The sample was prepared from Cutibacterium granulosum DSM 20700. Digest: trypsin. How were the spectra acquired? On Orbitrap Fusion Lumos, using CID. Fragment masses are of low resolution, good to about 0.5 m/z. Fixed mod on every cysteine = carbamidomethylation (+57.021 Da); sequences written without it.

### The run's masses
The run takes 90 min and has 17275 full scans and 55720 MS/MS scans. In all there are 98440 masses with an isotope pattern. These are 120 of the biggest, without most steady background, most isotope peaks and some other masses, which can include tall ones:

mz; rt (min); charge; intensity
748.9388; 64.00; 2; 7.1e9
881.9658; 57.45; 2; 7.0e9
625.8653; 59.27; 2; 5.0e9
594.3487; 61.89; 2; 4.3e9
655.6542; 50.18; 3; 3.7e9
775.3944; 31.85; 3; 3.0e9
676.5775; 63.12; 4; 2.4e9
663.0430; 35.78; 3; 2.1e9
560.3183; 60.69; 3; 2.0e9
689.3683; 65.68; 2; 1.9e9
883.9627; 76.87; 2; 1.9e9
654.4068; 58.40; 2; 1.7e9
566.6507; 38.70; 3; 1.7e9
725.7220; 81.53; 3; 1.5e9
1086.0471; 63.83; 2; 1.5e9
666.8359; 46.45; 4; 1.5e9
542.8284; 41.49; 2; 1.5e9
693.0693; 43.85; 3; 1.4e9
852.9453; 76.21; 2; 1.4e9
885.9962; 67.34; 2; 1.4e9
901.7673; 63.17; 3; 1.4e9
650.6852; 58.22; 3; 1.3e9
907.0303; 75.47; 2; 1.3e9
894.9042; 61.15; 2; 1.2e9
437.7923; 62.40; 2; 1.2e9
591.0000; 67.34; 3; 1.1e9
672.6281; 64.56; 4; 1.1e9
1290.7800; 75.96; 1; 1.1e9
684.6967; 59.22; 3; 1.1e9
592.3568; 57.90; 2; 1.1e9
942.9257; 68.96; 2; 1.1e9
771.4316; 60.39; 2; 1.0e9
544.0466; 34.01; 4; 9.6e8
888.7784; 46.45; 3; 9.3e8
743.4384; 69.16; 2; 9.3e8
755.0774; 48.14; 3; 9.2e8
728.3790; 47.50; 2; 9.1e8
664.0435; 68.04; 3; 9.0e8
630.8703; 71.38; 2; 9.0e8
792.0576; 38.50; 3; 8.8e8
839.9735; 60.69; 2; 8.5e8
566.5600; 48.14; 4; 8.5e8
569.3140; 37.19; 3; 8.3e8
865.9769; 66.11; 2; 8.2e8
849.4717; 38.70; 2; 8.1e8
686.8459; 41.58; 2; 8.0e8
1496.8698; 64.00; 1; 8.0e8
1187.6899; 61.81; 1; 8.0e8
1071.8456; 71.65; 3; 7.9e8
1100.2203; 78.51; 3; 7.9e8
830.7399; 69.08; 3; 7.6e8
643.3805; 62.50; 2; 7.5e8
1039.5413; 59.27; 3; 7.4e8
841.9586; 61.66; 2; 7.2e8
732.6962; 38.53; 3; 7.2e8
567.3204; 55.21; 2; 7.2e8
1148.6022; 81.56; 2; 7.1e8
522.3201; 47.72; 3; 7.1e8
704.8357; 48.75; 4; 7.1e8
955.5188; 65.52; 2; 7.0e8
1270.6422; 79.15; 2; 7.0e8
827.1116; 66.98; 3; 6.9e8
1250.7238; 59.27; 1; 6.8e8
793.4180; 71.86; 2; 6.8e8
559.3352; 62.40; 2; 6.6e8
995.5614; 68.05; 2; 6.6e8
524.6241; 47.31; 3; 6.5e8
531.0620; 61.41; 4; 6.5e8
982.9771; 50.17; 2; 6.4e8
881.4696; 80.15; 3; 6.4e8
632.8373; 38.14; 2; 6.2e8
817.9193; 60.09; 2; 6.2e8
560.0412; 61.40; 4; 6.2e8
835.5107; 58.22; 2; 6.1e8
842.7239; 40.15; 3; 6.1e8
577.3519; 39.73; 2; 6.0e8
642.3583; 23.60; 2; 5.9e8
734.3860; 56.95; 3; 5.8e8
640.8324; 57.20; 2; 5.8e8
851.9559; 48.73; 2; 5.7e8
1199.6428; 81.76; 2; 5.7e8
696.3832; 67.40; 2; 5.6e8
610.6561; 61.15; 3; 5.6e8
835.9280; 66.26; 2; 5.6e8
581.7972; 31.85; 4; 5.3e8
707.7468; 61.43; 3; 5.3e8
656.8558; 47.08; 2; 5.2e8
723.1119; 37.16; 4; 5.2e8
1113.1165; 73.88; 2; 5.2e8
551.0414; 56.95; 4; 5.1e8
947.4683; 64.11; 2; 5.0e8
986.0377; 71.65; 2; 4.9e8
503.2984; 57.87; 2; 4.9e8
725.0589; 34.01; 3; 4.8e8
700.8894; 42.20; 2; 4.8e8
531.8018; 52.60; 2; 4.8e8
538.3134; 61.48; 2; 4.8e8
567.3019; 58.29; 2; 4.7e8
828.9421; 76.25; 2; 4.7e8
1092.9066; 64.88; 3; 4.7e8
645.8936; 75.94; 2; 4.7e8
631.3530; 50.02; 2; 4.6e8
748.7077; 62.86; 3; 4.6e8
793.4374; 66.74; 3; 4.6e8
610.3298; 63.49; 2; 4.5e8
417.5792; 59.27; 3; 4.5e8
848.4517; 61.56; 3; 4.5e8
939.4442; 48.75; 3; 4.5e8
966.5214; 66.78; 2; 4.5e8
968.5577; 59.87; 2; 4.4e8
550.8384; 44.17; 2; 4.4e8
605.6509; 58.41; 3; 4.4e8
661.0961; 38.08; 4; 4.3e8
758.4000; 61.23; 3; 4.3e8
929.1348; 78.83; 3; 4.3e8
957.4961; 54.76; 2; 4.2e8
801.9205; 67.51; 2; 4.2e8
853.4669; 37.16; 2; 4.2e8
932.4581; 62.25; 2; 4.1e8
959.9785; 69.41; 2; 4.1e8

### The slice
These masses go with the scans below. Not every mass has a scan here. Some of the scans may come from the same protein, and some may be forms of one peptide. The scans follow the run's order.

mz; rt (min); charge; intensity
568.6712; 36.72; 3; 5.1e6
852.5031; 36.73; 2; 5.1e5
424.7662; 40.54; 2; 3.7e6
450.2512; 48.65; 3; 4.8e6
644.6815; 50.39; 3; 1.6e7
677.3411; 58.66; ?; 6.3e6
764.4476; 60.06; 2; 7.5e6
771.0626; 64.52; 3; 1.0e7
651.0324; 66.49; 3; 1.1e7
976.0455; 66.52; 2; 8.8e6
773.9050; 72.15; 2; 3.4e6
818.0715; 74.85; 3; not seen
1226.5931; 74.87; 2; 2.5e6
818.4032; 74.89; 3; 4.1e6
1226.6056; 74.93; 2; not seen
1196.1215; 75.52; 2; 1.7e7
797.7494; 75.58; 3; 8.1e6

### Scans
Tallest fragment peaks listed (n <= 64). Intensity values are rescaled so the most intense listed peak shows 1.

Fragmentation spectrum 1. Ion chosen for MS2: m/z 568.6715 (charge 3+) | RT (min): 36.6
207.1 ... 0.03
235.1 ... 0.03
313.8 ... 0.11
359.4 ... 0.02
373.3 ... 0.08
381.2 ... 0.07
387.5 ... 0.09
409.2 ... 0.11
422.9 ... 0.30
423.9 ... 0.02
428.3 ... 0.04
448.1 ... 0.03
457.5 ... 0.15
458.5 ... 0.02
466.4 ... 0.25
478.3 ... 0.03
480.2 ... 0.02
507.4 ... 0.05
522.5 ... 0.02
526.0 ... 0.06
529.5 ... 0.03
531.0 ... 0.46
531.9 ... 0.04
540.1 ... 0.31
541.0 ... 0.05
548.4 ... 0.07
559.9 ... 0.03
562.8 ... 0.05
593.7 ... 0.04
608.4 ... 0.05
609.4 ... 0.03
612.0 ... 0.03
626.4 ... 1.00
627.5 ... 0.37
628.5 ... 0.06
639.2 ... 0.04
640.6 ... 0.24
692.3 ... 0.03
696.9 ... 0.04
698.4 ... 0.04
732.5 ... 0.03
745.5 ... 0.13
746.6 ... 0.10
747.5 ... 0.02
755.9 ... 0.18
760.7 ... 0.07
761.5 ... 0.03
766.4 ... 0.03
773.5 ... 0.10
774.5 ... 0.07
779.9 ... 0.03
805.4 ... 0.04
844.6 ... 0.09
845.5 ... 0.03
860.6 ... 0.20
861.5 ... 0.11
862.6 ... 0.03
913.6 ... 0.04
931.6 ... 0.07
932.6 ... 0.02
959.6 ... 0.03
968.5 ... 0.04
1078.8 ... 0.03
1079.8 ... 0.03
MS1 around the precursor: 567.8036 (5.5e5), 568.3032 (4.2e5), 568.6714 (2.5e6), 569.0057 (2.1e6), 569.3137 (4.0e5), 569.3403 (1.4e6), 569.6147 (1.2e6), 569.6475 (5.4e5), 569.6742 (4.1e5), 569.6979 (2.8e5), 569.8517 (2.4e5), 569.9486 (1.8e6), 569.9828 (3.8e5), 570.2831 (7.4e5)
Plausible peptides:
1. ALHRPAVVSFPTPIAK (0.99)
Protein: Oxidoreductase (L860_00390, A0A9X5R3J8)
Assigned peaks:
- 428.3: y4
- 529.5: y5
- 626.4: y6
- 313.8: y6^2
- 773.5: y7
- 387.5: y7^2
- 860.6: y8
- 959.6: y9
- 760.7: y14^2
- 478.3: b4
- 745.5: b7
- 373.3: b7^2
- 844.6: b8
- 422.9: b8^2
- 931.6: b9
- 466.4: b9^2
- 1078.8: b10
- 540.1: b10^2
- 608.4: y6-18
- 913.6: b9-18
- 457.5: b9-18^2
- 531.0: b10-18^2
- 627.5: y6+i
- 845.5: b8+i
- 861.5: y8+i
- 932.6: b9+i

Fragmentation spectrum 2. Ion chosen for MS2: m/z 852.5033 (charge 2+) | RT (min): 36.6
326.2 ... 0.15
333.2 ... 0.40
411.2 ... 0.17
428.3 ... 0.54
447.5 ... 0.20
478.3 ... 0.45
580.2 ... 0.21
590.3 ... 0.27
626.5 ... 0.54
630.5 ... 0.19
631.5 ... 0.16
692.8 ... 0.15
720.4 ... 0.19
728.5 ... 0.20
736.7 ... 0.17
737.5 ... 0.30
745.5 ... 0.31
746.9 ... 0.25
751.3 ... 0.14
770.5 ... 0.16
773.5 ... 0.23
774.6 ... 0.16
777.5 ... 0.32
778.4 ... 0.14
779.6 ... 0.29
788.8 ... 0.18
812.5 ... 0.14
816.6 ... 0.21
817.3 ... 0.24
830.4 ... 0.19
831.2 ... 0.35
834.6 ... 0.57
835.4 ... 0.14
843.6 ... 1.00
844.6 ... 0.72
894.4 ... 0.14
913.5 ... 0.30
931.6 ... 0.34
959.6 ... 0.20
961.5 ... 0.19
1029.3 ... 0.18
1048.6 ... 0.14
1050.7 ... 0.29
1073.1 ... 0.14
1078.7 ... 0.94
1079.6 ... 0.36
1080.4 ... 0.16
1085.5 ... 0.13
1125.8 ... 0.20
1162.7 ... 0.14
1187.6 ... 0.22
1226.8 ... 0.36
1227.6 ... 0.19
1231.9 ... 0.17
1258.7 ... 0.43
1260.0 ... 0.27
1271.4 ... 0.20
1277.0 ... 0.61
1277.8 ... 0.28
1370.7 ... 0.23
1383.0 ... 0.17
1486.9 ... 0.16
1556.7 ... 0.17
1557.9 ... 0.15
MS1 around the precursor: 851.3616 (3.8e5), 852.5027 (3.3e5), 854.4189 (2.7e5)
Same neutral mass as scan 1, at another charge and at about the same time. Recurring here: that scan's b4, b7, b9, b10, y4, y6, y7 and y9.
Plausible peptides:
1. ALHRPAVVSFPTPIAK (0.99)
Protein: Oxidoreductase (L860_00390, A0A9X5R3J8)
Assigned peaks:
- 428.3: y4
- 626.5: y6
- 773.5: y7
- 959.6: y9
- 1226.8: y12
- 1383.0: y13
- 817.3: y15^2
- 478.3: b4
- 745.5: b7
- 931.6: b9
- 1078.7: b10
- 1486.9: b14
- 779.6: b15^2
- 728.5: b7-17
- 1258.7: b12-18
- 816.6: a8
- 1050.7: a10
- 843.6: precursor-18^2
- 1079.6: b10+i

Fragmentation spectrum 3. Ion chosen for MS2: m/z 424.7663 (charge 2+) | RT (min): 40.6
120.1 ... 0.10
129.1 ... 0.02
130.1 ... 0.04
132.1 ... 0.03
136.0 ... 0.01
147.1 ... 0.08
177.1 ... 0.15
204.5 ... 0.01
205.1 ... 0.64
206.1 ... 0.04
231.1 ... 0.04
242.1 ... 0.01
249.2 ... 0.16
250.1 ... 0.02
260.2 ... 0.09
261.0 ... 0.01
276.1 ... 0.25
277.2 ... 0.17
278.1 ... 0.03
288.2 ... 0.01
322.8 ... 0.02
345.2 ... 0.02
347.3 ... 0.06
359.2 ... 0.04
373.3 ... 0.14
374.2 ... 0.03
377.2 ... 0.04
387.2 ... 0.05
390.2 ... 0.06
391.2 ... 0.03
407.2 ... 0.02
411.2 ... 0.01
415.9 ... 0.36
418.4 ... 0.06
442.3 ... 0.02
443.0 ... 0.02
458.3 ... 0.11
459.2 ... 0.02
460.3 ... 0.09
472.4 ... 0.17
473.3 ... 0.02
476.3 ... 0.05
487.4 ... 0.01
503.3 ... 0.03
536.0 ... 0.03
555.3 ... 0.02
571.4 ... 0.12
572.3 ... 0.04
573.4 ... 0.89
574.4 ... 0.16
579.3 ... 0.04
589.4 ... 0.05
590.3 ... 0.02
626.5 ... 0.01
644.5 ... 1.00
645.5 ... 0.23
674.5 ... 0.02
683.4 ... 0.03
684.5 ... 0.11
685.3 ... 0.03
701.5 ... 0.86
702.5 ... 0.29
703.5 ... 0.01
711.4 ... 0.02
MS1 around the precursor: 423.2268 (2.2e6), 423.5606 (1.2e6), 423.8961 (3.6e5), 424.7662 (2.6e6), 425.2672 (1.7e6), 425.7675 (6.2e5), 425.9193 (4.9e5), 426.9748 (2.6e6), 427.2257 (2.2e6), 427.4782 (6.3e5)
Plausible peptides:
1. FGATVLLK (0.99)
Protein: ADP-dependent (S)-NAD(P)H-hydrate dehydratase (nnrD, U1GHJ6)
Assigned peaks:
- 147.1: y1
- 260.2: y2
- 373.3: y3
- 472.4: y4
- 573.4: y5
- 644.5: y6
- 322.8: y6^2
- 701.5: y7
- 205.1: b2
- 276.1: b3
- 377.2: b4
- 476.3: b5
- 589.4: b6
- 130.1: y1-17
- 683.4: y7-18
- 359.2: b4-18
- 458.3: b5-18
- 571.4: b6-18
- 177.1: a2
- 684.5: b7-18 or y7-17
- 415.9: precursor-18^2
- 374.2: y3+i
- 459.2: b5-18+i
- 473.3: y4+i
- 572.3: b6-18+i
- 574.4: y5+i
- 590.3: b6+i
- 645.5: y6+i

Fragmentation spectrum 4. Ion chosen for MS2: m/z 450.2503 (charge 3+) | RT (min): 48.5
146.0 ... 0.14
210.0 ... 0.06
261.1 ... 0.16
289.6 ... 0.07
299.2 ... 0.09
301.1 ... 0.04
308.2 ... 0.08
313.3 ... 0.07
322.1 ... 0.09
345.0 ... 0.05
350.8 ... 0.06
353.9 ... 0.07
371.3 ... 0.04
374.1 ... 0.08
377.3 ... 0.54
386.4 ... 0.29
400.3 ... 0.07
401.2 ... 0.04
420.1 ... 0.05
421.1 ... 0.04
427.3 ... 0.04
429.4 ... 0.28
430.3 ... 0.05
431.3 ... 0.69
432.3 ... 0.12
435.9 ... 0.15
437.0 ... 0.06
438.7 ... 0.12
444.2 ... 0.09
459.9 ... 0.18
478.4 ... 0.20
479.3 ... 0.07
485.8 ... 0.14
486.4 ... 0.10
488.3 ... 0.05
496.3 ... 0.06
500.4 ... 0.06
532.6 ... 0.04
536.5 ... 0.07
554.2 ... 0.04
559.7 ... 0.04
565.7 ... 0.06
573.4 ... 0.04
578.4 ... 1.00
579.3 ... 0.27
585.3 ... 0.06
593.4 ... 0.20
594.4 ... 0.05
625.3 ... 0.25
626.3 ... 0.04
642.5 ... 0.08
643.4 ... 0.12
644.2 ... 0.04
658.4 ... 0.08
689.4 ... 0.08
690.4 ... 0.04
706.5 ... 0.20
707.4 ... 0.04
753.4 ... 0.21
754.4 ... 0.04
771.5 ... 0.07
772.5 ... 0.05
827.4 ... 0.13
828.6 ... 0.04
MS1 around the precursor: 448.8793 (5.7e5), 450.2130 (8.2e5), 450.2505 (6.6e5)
Plausible peptides:
1. ERPLFQFGLGGK (0.99)
Protein: Oxidoreductase (L860_00390, A0A9X5R3J8)
Assigned peaks:
- 261.1: y3
- 431.3: y5
- 578.4: y6
- 706.5: y7
- 427.3: y8^2
- 496.3: b4
- 643.4: b5
- 322.1: b5^2
- 771.5: b6
- 386.4: b6^2
- 459.9: b7^2
- 488.3: b8^2
- 573.4: b10^2
- 478.4: b4-18
- 625.3: b5-18
- 753.4: b6-18
- 377.3: b6-18^2
- 432.3: y5+i
- 579.3: y6+i
- 626.3: b5-18+i
- 644.2: b5+i
- 707.4: y7+i

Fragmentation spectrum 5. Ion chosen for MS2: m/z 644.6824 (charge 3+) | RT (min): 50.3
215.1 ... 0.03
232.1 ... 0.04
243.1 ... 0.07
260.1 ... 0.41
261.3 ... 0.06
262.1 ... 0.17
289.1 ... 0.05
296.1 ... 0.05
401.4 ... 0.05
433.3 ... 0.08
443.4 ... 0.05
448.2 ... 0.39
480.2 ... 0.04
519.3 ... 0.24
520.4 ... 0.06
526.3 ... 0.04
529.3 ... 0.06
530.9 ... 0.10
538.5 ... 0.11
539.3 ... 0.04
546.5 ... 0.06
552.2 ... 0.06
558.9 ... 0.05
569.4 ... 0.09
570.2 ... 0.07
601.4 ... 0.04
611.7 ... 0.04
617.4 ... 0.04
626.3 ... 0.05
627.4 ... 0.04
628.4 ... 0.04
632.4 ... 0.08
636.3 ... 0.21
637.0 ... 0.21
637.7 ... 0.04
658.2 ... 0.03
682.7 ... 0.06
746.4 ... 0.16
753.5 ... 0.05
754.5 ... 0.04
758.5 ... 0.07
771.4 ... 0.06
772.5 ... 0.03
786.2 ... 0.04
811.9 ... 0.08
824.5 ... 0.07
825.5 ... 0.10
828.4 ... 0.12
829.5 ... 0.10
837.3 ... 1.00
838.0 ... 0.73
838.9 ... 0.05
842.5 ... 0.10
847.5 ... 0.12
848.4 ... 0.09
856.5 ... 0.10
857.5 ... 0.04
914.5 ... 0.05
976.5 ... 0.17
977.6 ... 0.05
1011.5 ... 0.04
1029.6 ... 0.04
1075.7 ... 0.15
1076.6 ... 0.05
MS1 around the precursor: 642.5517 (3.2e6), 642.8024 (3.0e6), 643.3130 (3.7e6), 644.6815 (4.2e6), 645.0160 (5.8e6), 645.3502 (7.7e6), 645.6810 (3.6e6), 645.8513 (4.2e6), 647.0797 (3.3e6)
Plausible peptides:
1. VCPVLGTPHAAGWQVALR (0.90)
Protein: ADP-dependent (S)-NAD(P)H-hydrate dehydratase (nnrD, U1GHJ6)
Assigned peaks:
- 682.7: y13^2
- 837.3: y16^2
- 260.1: b2
- 569.4: b5
- 626.3: b6
- 824.5: b8
- 232.1: a2

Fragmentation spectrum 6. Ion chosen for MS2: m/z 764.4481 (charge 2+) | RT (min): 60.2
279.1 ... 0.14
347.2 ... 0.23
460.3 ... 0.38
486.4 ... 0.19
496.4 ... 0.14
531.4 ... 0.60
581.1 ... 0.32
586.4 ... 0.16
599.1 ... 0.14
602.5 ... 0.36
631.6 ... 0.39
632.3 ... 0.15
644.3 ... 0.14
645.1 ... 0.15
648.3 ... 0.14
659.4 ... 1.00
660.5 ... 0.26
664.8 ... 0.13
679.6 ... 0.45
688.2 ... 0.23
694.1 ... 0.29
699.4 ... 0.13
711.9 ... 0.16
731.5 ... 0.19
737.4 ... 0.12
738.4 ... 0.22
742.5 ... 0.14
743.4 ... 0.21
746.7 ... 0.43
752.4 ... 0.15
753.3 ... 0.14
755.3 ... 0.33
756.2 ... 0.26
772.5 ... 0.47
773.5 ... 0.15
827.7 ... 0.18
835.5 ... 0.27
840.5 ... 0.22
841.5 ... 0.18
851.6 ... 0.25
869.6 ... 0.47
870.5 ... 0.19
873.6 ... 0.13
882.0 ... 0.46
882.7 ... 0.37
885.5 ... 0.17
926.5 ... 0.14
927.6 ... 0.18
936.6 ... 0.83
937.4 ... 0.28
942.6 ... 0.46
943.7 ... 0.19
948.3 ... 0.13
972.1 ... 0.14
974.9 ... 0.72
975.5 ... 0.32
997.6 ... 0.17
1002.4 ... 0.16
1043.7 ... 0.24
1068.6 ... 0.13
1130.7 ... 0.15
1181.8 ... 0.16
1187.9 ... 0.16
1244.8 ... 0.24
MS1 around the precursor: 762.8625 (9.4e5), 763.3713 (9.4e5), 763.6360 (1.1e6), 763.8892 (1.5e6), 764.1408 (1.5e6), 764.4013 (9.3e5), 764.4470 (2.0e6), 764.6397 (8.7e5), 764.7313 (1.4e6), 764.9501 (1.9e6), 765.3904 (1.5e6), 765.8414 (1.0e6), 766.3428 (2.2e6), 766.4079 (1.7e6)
Plausible peptides:
1. VAIGGSTGLIGAALATR (0.99)
Protein: Oxidoreductase (L860_00390, A0A9X5R3J8)
Assigned peaks:
- 347.2: y3
- 460.3: y4
- 531.4: y5
- 602.5: y6
- 659.4: y7
- 772.5: y8
- 885.5: y9
- 942.6: y10
- 1043.7: y11
- 1130.7: y12
- 1187.9: y13
- 1244.8: y14
- 679.6: y15^2
- 586.4: b7
- 869.6: b10
- 926.5: b11
- 997.6: b12
- 1068.6: b13
- 1181.8: b14
- 738.4: b9-18
- 851.6: b10-18
- 755.3: precursor-18^2
- 660.5: y7+i
- 773.5: y8+i
- 870.5: b10+i
- 943.7: y10+i

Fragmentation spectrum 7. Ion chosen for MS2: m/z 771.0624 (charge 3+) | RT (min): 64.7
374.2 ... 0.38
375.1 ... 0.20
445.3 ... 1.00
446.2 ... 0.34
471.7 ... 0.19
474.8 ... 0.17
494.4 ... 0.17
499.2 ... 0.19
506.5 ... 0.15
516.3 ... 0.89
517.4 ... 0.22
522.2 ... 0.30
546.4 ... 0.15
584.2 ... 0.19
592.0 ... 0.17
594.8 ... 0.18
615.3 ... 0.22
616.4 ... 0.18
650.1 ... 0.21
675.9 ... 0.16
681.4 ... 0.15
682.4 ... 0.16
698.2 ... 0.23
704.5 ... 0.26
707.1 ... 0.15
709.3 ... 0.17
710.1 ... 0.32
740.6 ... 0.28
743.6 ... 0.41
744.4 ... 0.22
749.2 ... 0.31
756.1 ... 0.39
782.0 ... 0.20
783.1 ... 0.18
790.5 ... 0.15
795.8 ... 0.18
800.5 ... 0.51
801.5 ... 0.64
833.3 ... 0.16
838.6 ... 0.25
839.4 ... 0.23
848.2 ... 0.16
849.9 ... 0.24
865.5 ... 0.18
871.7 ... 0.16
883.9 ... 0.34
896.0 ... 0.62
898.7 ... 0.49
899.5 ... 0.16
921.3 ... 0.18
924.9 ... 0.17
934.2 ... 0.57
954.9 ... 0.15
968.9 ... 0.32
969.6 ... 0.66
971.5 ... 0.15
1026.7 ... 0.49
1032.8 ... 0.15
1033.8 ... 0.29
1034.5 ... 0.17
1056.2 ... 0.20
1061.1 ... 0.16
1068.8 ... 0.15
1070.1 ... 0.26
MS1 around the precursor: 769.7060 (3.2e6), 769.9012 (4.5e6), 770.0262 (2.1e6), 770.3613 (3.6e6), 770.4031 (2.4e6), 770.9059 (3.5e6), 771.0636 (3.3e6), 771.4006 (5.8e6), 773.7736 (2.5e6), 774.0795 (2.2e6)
Plausible peptides:
1. LFDAHPGTDLMAVAAGQVAAQAR selected as M+1 (0.98)
Protein: ADP-dependent (S)-NAD(P)H-hydrate dehydratase (nnrD, U1GHJ6)
Assigned peaks:
- 374.2: y3
- 445.3: y4
- 516.3: y5
- 615.3: y6
- 743.6: y7
- 800.5: y8
- 681.4: b6
- 756.1: b15^2
- 968.9: b20^2
- 1068.8: b22^2
- 675.9: b13-18^2
- 446.2: y4+i
- 517.4: y5+i
- 744.4: y7+i

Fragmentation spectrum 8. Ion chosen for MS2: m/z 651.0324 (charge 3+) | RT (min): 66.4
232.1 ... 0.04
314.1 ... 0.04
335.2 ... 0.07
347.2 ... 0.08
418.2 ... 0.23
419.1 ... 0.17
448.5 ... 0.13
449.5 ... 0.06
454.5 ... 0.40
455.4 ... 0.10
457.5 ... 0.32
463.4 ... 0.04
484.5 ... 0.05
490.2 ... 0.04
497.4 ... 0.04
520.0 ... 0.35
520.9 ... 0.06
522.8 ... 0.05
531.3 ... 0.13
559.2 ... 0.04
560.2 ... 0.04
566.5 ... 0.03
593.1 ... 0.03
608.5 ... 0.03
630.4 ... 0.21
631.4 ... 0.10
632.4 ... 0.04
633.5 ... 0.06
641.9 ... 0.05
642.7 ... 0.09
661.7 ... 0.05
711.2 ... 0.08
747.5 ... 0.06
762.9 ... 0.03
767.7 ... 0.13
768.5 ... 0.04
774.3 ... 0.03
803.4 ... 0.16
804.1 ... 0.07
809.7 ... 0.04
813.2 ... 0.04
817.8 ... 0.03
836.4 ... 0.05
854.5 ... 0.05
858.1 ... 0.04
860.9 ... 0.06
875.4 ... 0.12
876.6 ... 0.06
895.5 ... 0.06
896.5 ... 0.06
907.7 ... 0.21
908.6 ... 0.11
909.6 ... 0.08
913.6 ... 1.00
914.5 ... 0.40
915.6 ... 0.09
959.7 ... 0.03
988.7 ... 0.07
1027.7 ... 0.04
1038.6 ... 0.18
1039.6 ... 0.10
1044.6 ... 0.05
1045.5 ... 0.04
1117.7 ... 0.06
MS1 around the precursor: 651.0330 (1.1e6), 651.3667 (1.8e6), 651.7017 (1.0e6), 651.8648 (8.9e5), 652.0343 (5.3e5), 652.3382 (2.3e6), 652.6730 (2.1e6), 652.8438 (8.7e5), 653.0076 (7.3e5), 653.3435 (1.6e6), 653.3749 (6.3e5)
Plausible peptides:
1. RPADLVLAAMPSVVLADGR (0.90)
Protein: ADP-dependent (S)-NAD(P)H-hydrate dehydratase (nnrD, U1GHJ6)
Assigned peaks:
- 232.1: y2
- 347.2: y3
- 418.2: y4
- 531.3: y5
- 630.4: y6
- 913.6: y9
- 457.5: y9^2
- 1044.6: y10
- 522.8: y10^2
- 836.4: b8
- 907.7: b9
- 454.5: b9^2
- 1038.6: b10
- 520.0: b10^2
- 661.7: b13^2
- 767.7: b15^2
- 803.4: b16^2
- 448.5: y9-18^2
- 1117.7: b11-18
- 631.4: y6+i
- 908.6: b9+i
- 914.5: y9+i
- 1039.6: b10+i
- 1045.5: y10+i

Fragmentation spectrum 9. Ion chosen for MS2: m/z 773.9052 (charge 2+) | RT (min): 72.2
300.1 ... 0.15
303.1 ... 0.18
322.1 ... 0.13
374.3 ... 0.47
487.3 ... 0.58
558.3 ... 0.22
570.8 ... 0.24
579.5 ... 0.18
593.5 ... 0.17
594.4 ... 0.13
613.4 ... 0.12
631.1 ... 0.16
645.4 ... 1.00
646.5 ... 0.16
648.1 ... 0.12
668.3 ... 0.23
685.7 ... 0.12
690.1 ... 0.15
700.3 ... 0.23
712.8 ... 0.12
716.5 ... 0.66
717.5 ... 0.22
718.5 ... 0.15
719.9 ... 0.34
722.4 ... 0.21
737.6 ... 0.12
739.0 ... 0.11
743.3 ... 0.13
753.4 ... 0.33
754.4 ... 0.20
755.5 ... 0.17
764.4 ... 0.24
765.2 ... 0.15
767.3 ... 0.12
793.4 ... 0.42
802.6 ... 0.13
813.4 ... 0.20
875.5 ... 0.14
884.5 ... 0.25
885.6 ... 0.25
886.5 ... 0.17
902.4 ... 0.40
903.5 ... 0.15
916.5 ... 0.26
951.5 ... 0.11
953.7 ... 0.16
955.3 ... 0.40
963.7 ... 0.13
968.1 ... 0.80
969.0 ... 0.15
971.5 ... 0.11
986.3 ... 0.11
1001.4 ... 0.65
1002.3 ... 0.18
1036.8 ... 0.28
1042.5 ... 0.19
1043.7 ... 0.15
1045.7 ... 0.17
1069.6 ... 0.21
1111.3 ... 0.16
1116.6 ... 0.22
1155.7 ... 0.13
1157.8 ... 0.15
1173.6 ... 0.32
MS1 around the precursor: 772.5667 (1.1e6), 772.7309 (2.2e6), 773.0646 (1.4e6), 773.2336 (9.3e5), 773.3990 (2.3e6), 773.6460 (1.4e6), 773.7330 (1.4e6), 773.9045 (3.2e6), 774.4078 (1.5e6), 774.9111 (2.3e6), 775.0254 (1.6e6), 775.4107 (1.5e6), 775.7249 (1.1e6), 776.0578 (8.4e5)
Plausible peptides:
1. DTTIAESIASALAQR (0.99)
Protein: Oxidoreductase (L860_00390, A0A9X5R3J8)
Assigned peaks:
- 303.1: y2
- 374.3: y3
- 487.3: y4
- 558.3: y5
- 645.4: y6
- 716.5: y7
- 916.5: y9
- 1045.7: y10
- 1116.6: y11
- 902.4: b9
- 1173.6: b12
- 300.1: b3-18
- 613.4: b6-18
- 700.3: b7-18
- 813.4: b8-18
- 884.5: b9-18
- 971.5: b10-18
- 1042.5: b11-18
- 1155.7: b12-18
- 646.5: y6+i
- 717.5: y7+i
- 903.5: b9+i
- 1043.7: b11-18+i

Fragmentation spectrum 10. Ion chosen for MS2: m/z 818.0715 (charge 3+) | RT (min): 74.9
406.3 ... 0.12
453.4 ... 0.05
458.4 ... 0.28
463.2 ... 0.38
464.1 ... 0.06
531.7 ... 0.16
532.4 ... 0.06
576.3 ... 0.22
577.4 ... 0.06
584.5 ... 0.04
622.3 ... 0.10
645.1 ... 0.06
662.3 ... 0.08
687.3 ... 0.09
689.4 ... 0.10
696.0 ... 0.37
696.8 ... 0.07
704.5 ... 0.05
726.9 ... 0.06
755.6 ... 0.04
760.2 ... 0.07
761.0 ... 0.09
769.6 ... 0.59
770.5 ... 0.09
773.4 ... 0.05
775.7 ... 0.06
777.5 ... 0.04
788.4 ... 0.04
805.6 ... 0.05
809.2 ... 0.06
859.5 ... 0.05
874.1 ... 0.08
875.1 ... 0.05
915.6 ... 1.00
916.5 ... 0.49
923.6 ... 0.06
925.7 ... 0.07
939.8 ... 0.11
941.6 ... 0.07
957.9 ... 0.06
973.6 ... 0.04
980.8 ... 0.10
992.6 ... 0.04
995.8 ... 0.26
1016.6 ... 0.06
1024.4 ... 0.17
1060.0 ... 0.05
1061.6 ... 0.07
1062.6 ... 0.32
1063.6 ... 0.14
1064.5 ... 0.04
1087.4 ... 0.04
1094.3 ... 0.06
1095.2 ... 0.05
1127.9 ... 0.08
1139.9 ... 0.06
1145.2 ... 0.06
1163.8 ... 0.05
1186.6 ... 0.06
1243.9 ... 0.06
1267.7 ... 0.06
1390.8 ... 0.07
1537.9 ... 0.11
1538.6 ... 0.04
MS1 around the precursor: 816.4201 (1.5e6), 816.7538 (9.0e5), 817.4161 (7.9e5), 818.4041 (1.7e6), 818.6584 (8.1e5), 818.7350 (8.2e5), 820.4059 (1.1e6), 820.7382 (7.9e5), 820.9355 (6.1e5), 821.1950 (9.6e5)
Plausible peptides:
1. HPGPWSPDQLAGFFPEIIGACR (0.99)
Protein: ADP-dependent (S)-NAD(P)H-hydrate dehydratase (nnrD, U1GHJ6)
Assigned peaks:
- 406.3: y3
- 463.2: y4
- 576.3: y5
- 689.4: y6
- 915.6: y8
- 458.4: y8^2
- 1062.6: y9
- 531.7: y9^2
- 939.8: y17^2
- 662.3: b6
- 1186.6: b11
- 622.3: b12^2
- 1390.8: b13
- 696.0: b13^2
- 1537.9: b14
- 769.6: b14^2
- 995.8: b18^2
- 1024.4: b19^2
- 687.3: b13-18^2 or b13-17^2
- 464.1: y4+i
- 577.4: y5+i
- 916.5: y8+i
- 1063.6: y9+i

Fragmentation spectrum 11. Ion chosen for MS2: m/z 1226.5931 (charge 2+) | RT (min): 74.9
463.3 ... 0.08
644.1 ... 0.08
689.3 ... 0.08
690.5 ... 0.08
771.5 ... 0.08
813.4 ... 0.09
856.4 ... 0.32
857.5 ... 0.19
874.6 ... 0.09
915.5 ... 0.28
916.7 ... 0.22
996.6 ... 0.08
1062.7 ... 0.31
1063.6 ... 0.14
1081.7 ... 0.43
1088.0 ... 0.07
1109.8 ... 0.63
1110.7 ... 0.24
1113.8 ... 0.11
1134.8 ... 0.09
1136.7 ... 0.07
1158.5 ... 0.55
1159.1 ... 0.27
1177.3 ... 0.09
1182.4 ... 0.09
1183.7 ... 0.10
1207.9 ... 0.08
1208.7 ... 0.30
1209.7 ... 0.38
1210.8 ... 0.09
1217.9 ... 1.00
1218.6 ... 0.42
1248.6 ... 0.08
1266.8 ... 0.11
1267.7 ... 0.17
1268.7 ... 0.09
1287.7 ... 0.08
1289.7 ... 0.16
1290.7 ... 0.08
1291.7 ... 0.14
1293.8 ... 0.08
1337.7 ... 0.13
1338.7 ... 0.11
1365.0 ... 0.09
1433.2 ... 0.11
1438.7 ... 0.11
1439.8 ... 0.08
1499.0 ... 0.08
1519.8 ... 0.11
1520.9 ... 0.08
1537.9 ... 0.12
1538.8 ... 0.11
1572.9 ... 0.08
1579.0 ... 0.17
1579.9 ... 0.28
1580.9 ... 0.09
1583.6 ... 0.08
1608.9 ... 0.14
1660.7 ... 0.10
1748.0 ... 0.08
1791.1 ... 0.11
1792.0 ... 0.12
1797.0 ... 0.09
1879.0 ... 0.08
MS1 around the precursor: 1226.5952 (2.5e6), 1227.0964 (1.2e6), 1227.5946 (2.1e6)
The same neutral mass as scan 10, in a different charge state and at about the same time. The peaks in common include scan 10's b14, y4, y6, y8 and y9.
Plausible peptides:
1. HPGPWSPDQLAGFFPEIIGACR (0.90)
Protein: ADP-dependent (S)-NAD(P)H-hydrate dehydratase (nnrD, U1GHJ6)
Assigned peaks:
- 463.3: y4
- 689.3: y6
- 915.5: y8
- 1062.7: y9
- 1209.7: y10
- 1266.8: y11
- 1337.7: y12
- 1579.0: y14
- 1109.8: y20^2
- 1158.5: y21^2
- 874.6: b8
- 1537.9: b14
- 1248.6: y11-18
- 856.4: b8-18
- 1519.8: b14-18
- 1217.9: precursor-18^2
- 857.5: b8-18+i
- 1063.6: y9+i
- 1210.8: y10+i
- 1338.7: y12+i
- 1520.9: b14-18+i
- 1538.8: b14+i

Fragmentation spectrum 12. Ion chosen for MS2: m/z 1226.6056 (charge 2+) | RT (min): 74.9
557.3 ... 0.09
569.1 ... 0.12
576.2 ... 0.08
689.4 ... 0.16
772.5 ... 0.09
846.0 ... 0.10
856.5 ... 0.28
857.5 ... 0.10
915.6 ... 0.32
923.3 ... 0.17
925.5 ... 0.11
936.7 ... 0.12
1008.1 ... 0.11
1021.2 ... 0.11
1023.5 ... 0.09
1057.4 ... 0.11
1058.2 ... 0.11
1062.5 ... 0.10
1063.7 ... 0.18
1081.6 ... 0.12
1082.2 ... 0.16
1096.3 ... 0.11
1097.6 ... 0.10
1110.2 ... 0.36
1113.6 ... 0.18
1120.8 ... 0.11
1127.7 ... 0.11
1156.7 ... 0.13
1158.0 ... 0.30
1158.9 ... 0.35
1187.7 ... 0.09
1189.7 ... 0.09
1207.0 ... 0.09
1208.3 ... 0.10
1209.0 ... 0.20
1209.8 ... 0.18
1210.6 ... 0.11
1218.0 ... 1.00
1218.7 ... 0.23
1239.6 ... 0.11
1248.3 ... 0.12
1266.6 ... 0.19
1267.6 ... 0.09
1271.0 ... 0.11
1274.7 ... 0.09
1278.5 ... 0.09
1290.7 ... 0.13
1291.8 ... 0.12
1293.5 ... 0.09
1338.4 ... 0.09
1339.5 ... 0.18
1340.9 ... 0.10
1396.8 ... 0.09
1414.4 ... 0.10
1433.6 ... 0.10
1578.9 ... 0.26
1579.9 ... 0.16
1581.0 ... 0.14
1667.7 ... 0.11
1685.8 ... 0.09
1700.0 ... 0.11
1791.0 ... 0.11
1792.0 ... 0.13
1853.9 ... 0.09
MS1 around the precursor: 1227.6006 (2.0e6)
Same neutral mass as scan 10, at another charge and at about the same time. The peaks in common include that scan's y5, y6, y8 and y9.
Plausible peptides:
1. HPGPWSPDQLAGFFPEIIGACR (0.90)
Protein: ADP-dependent (S)-NAD(P)H-hydrate dehydratase (nnrD, U1GHJ6)
Assigned peaks:
- 576.2: y5
- 689.4: y6
- 915.6: y8
- 1062.5: y9
- 1266.6: y11
- 1578.9: y14
- 1791.0: y16
- 1158.0: y21^2
- 557.3: b5-18
- 856.5: b8-18
- 1097.6: b10-18
- 1218.0: precursor-18^2
- 857.5: b8-18+i
- 1267.6: y11+i
- 1579.9: y14+i
- 1792.0: y16+i

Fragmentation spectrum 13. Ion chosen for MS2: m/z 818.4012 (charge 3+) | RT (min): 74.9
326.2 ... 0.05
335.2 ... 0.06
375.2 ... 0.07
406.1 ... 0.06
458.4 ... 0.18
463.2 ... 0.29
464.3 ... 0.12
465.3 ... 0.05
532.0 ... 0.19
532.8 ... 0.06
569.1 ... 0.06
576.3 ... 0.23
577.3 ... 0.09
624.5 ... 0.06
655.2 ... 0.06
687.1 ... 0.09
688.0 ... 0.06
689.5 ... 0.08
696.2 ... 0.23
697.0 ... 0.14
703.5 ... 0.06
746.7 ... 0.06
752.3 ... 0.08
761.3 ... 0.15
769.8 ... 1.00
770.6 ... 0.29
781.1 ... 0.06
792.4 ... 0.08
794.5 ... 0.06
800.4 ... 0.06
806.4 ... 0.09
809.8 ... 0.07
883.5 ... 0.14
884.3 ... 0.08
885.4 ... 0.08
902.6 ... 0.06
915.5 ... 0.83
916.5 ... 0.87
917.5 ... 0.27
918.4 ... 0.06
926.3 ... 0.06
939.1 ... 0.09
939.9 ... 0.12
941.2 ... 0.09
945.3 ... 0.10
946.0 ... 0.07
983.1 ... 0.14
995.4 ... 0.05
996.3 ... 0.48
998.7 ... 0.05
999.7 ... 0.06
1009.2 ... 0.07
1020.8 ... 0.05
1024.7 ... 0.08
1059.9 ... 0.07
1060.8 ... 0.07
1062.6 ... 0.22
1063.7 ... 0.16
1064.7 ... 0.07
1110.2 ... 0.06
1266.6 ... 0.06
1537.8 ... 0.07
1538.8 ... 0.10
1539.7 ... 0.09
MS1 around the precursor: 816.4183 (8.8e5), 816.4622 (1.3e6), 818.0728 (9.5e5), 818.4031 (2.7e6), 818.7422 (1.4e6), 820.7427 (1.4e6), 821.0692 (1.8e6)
Relative to scan 12, this peptide measures about 0.99 Da heavier. Recurring here: scan 12's y5, y6, y8, y9 and y11.
Plausible peptides:
1. HPGPWSPDQ(deam)LAGFFPEIIGACR (0.75)
Protein: ADP-dependent (S)-NAD(P)H-hydrate dehydratase (nnrD, U1GHJ6), if the peptide is right
Assigned peaks:
- 335.2: y2
- 406.1: y3
- 463.2: y4
- 576.3: y5
- 689.5: y6
- 915.5: y8
- 458.4: y8^2
- 1062.6: y9
- 532.0: y9^2
- 1266.6: y11
- 1110.2: y20^2
- 696.2: b13^2
- 1538.8: b14
- 769.8: b14^2
- 996.3: b18^2
- 800.4: y7-18
- 939.9: y17^2 or b17^2
- 464.3: y4+i
- 577.3: y5+i
- 1063.7: y9+i
- 1539.7: b14+i

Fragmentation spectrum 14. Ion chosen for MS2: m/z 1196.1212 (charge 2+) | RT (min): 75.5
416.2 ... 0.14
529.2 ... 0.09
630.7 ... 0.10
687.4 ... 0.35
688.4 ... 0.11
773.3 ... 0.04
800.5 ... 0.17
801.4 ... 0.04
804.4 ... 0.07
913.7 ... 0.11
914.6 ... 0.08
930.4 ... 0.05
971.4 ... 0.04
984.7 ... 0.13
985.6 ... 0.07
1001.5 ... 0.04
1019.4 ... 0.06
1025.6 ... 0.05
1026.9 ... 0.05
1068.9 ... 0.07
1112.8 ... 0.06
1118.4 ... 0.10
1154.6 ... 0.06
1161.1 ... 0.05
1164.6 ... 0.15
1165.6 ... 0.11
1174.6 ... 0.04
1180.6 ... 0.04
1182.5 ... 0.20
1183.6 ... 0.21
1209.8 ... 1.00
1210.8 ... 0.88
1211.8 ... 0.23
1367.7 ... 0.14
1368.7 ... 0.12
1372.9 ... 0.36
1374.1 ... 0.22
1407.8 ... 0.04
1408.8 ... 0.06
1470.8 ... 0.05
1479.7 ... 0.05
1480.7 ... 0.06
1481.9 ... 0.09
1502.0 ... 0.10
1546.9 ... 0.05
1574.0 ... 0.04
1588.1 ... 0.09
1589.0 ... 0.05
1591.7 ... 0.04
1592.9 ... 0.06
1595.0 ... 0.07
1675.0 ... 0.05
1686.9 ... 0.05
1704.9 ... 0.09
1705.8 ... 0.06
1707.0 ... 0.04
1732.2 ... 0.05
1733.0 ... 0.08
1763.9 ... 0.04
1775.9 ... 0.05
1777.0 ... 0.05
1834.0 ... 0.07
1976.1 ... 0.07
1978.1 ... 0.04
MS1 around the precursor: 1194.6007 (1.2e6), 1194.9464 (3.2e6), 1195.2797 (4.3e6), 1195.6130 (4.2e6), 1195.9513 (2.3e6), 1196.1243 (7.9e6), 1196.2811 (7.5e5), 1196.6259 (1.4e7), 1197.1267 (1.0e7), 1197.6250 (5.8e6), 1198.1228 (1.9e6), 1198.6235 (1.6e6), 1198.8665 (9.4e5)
Plausible peptides:
1. GVVGMDTGSSQYPGAALLGTLGALR (0.99)
Protein: ADP-dependent (S)-NAD(P)H-hydrate dehydratase (nnrD, U1GHJ6)
Assigned peaks:
- 529.2: y5
- 630.7: y6
- 687.4: y7
- 800.5: y8
- 913.7: y9
- 984.7: y10
- 1112.8: y12
- 1209.8: y13
- 1372.9: y14
- 1588.1: y16
- 1675.0: y17
- 1732.2: y18
- 1118.4: y23^2
- 804.4: b9
- 1019.4: b11
- 1182.5: b12
- 1407.8: b15
- 1591.7: b17
- 1704.9: b18
- 1976.1: b21
- 1001.5: b11-18
- 1164.6: b12-18
- 1686.9: b18-18
- 1154.6: a12
- 416.2: y4 or a5
- 688.4: y7+i
- 801.4: y8+i
- 914.6: y9+i
- 985.6: y10+i
- 1210.8: y13+i
- 1374.1: y14+i
- 1589.0: y16+i
- 1705.8: b18+i

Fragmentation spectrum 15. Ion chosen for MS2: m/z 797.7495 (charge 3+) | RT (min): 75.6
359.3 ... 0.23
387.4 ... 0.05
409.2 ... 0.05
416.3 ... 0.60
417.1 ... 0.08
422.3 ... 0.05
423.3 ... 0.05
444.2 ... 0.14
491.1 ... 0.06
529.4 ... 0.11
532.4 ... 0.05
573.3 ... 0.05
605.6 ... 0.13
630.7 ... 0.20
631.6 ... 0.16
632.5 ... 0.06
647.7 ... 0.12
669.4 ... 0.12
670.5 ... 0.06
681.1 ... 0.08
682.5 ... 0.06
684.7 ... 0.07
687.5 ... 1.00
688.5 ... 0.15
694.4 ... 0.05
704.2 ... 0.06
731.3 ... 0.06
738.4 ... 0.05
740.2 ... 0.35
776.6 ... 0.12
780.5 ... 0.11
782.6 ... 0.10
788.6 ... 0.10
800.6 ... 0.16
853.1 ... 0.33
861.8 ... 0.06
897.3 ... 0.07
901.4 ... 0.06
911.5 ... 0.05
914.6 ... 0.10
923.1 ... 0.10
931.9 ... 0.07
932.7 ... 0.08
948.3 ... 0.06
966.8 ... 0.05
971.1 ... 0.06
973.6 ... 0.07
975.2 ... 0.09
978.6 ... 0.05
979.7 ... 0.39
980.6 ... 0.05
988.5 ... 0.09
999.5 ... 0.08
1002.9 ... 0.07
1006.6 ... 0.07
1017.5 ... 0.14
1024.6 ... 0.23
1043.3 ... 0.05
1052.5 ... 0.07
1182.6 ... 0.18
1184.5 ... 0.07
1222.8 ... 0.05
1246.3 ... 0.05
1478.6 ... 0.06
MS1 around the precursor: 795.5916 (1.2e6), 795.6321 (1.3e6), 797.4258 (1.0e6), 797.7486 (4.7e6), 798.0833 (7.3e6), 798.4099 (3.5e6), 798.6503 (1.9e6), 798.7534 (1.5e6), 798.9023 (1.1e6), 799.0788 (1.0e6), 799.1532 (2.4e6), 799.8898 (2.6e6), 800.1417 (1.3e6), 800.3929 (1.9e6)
The same neutral mass as scan 14, in a different charge state and at about the same time. Recurring here: scan 14's b12, y5, y7 and y8.
Plausible peptides:
1. GVVGMDTGSSQYPGAALLGTLGALR (0.90)
Protein: ADP-dependent (S)-NAD(P)H-hydrate dehydratase (nnrD, U1GHJ6)
Assigned peaks:
- 359.3: y3
- 416.3: y4
- 529.4: y5
- 687.5: y7
- 800.6: y8
- 605.6: y13^2
- 444.2: b5
- 1182.6: b12
- 1478.6: b16
- 740.2: b16^2
- 853.1: b18^2
- 988.5: b21^2
- 1052.5: b23^2
- 782.6: y8-18
- 923.1: b20-18^2
- 979.7: b21-18^2
- 417.1: y4+i
- 688.5: y7+i

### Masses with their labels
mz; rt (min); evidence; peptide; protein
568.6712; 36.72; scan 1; ALHRPAVVSFPTPIAK; Oxidoreductase (A0A9X5R3J8)
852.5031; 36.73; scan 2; ALHRPAVVSFPTPIAK; Oxidoreductase (A0A9X5R3J8)
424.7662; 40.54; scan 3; FGATVLLK; nnrD
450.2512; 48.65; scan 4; ERPLFQFGLGGK; Oxidoreductase (A0A9X5R3J8)
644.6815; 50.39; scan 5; VCPVLGTPHAAGWQVALR; nnrD
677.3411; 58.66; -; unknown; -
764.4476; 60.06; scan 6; VAIGGSTGLIGAALATR; Oxidoreductase (A0A9X5R3J8)
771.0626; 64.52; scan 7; LFDAHPGTDLMAVAAGQVAAQAR selected as M+1; nnrD
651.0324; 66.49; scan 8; RPADLVLAAMPSVVLADGR; nnrD
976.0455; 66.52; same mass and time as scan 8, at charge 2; RPADLVLAAMPSVVLADGR; nnrD
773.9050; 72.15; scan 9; DTTIAESIASALAQR; Oxidoreductase (A0A9X5R3J8)
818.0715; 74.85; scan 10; HPGPWSPDQLAGFFPEIIGACR; nnrD
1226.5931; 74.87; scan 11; HPGPWSPDQLAGFFPEIIGACR; nnrD
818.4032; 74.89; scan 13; HPGPWSPDQ(deam)LAGFFPEIIGACR (uncertain); nnrD, if the peptide is right
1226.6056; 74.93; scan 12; HPGPWSPDQLAGFFPEIIGACR; nnrD
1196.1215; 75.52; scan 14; GVVGMDTGSSQYPGAALLGTLGALR; nnrD
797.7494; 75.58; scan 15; GVVGMDTGSSQYPGAALLGTLGALR; nnrD

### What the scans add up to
- Scans 1, 2, 4, 6 and 9: 4 peptides of Oxidoreductase (L860_00390, A0A9X5R3J8). These scans cover residues 3-19, 174-185, 238-253 and 285-299 of its 300 residues.
- Scans 3, 5, 7, 8, 10, 11, 12, 14 and 15: 6 peptides of ADP-dependent (S)-NAD(P)H-hydrate dehydratase (nnrD, U1GHJ6). These scans cover residues 18-40, 84-101, 244-268, 281-299, 384-391 and 482-503 of its 508 residues. Scan 13 may belong here too.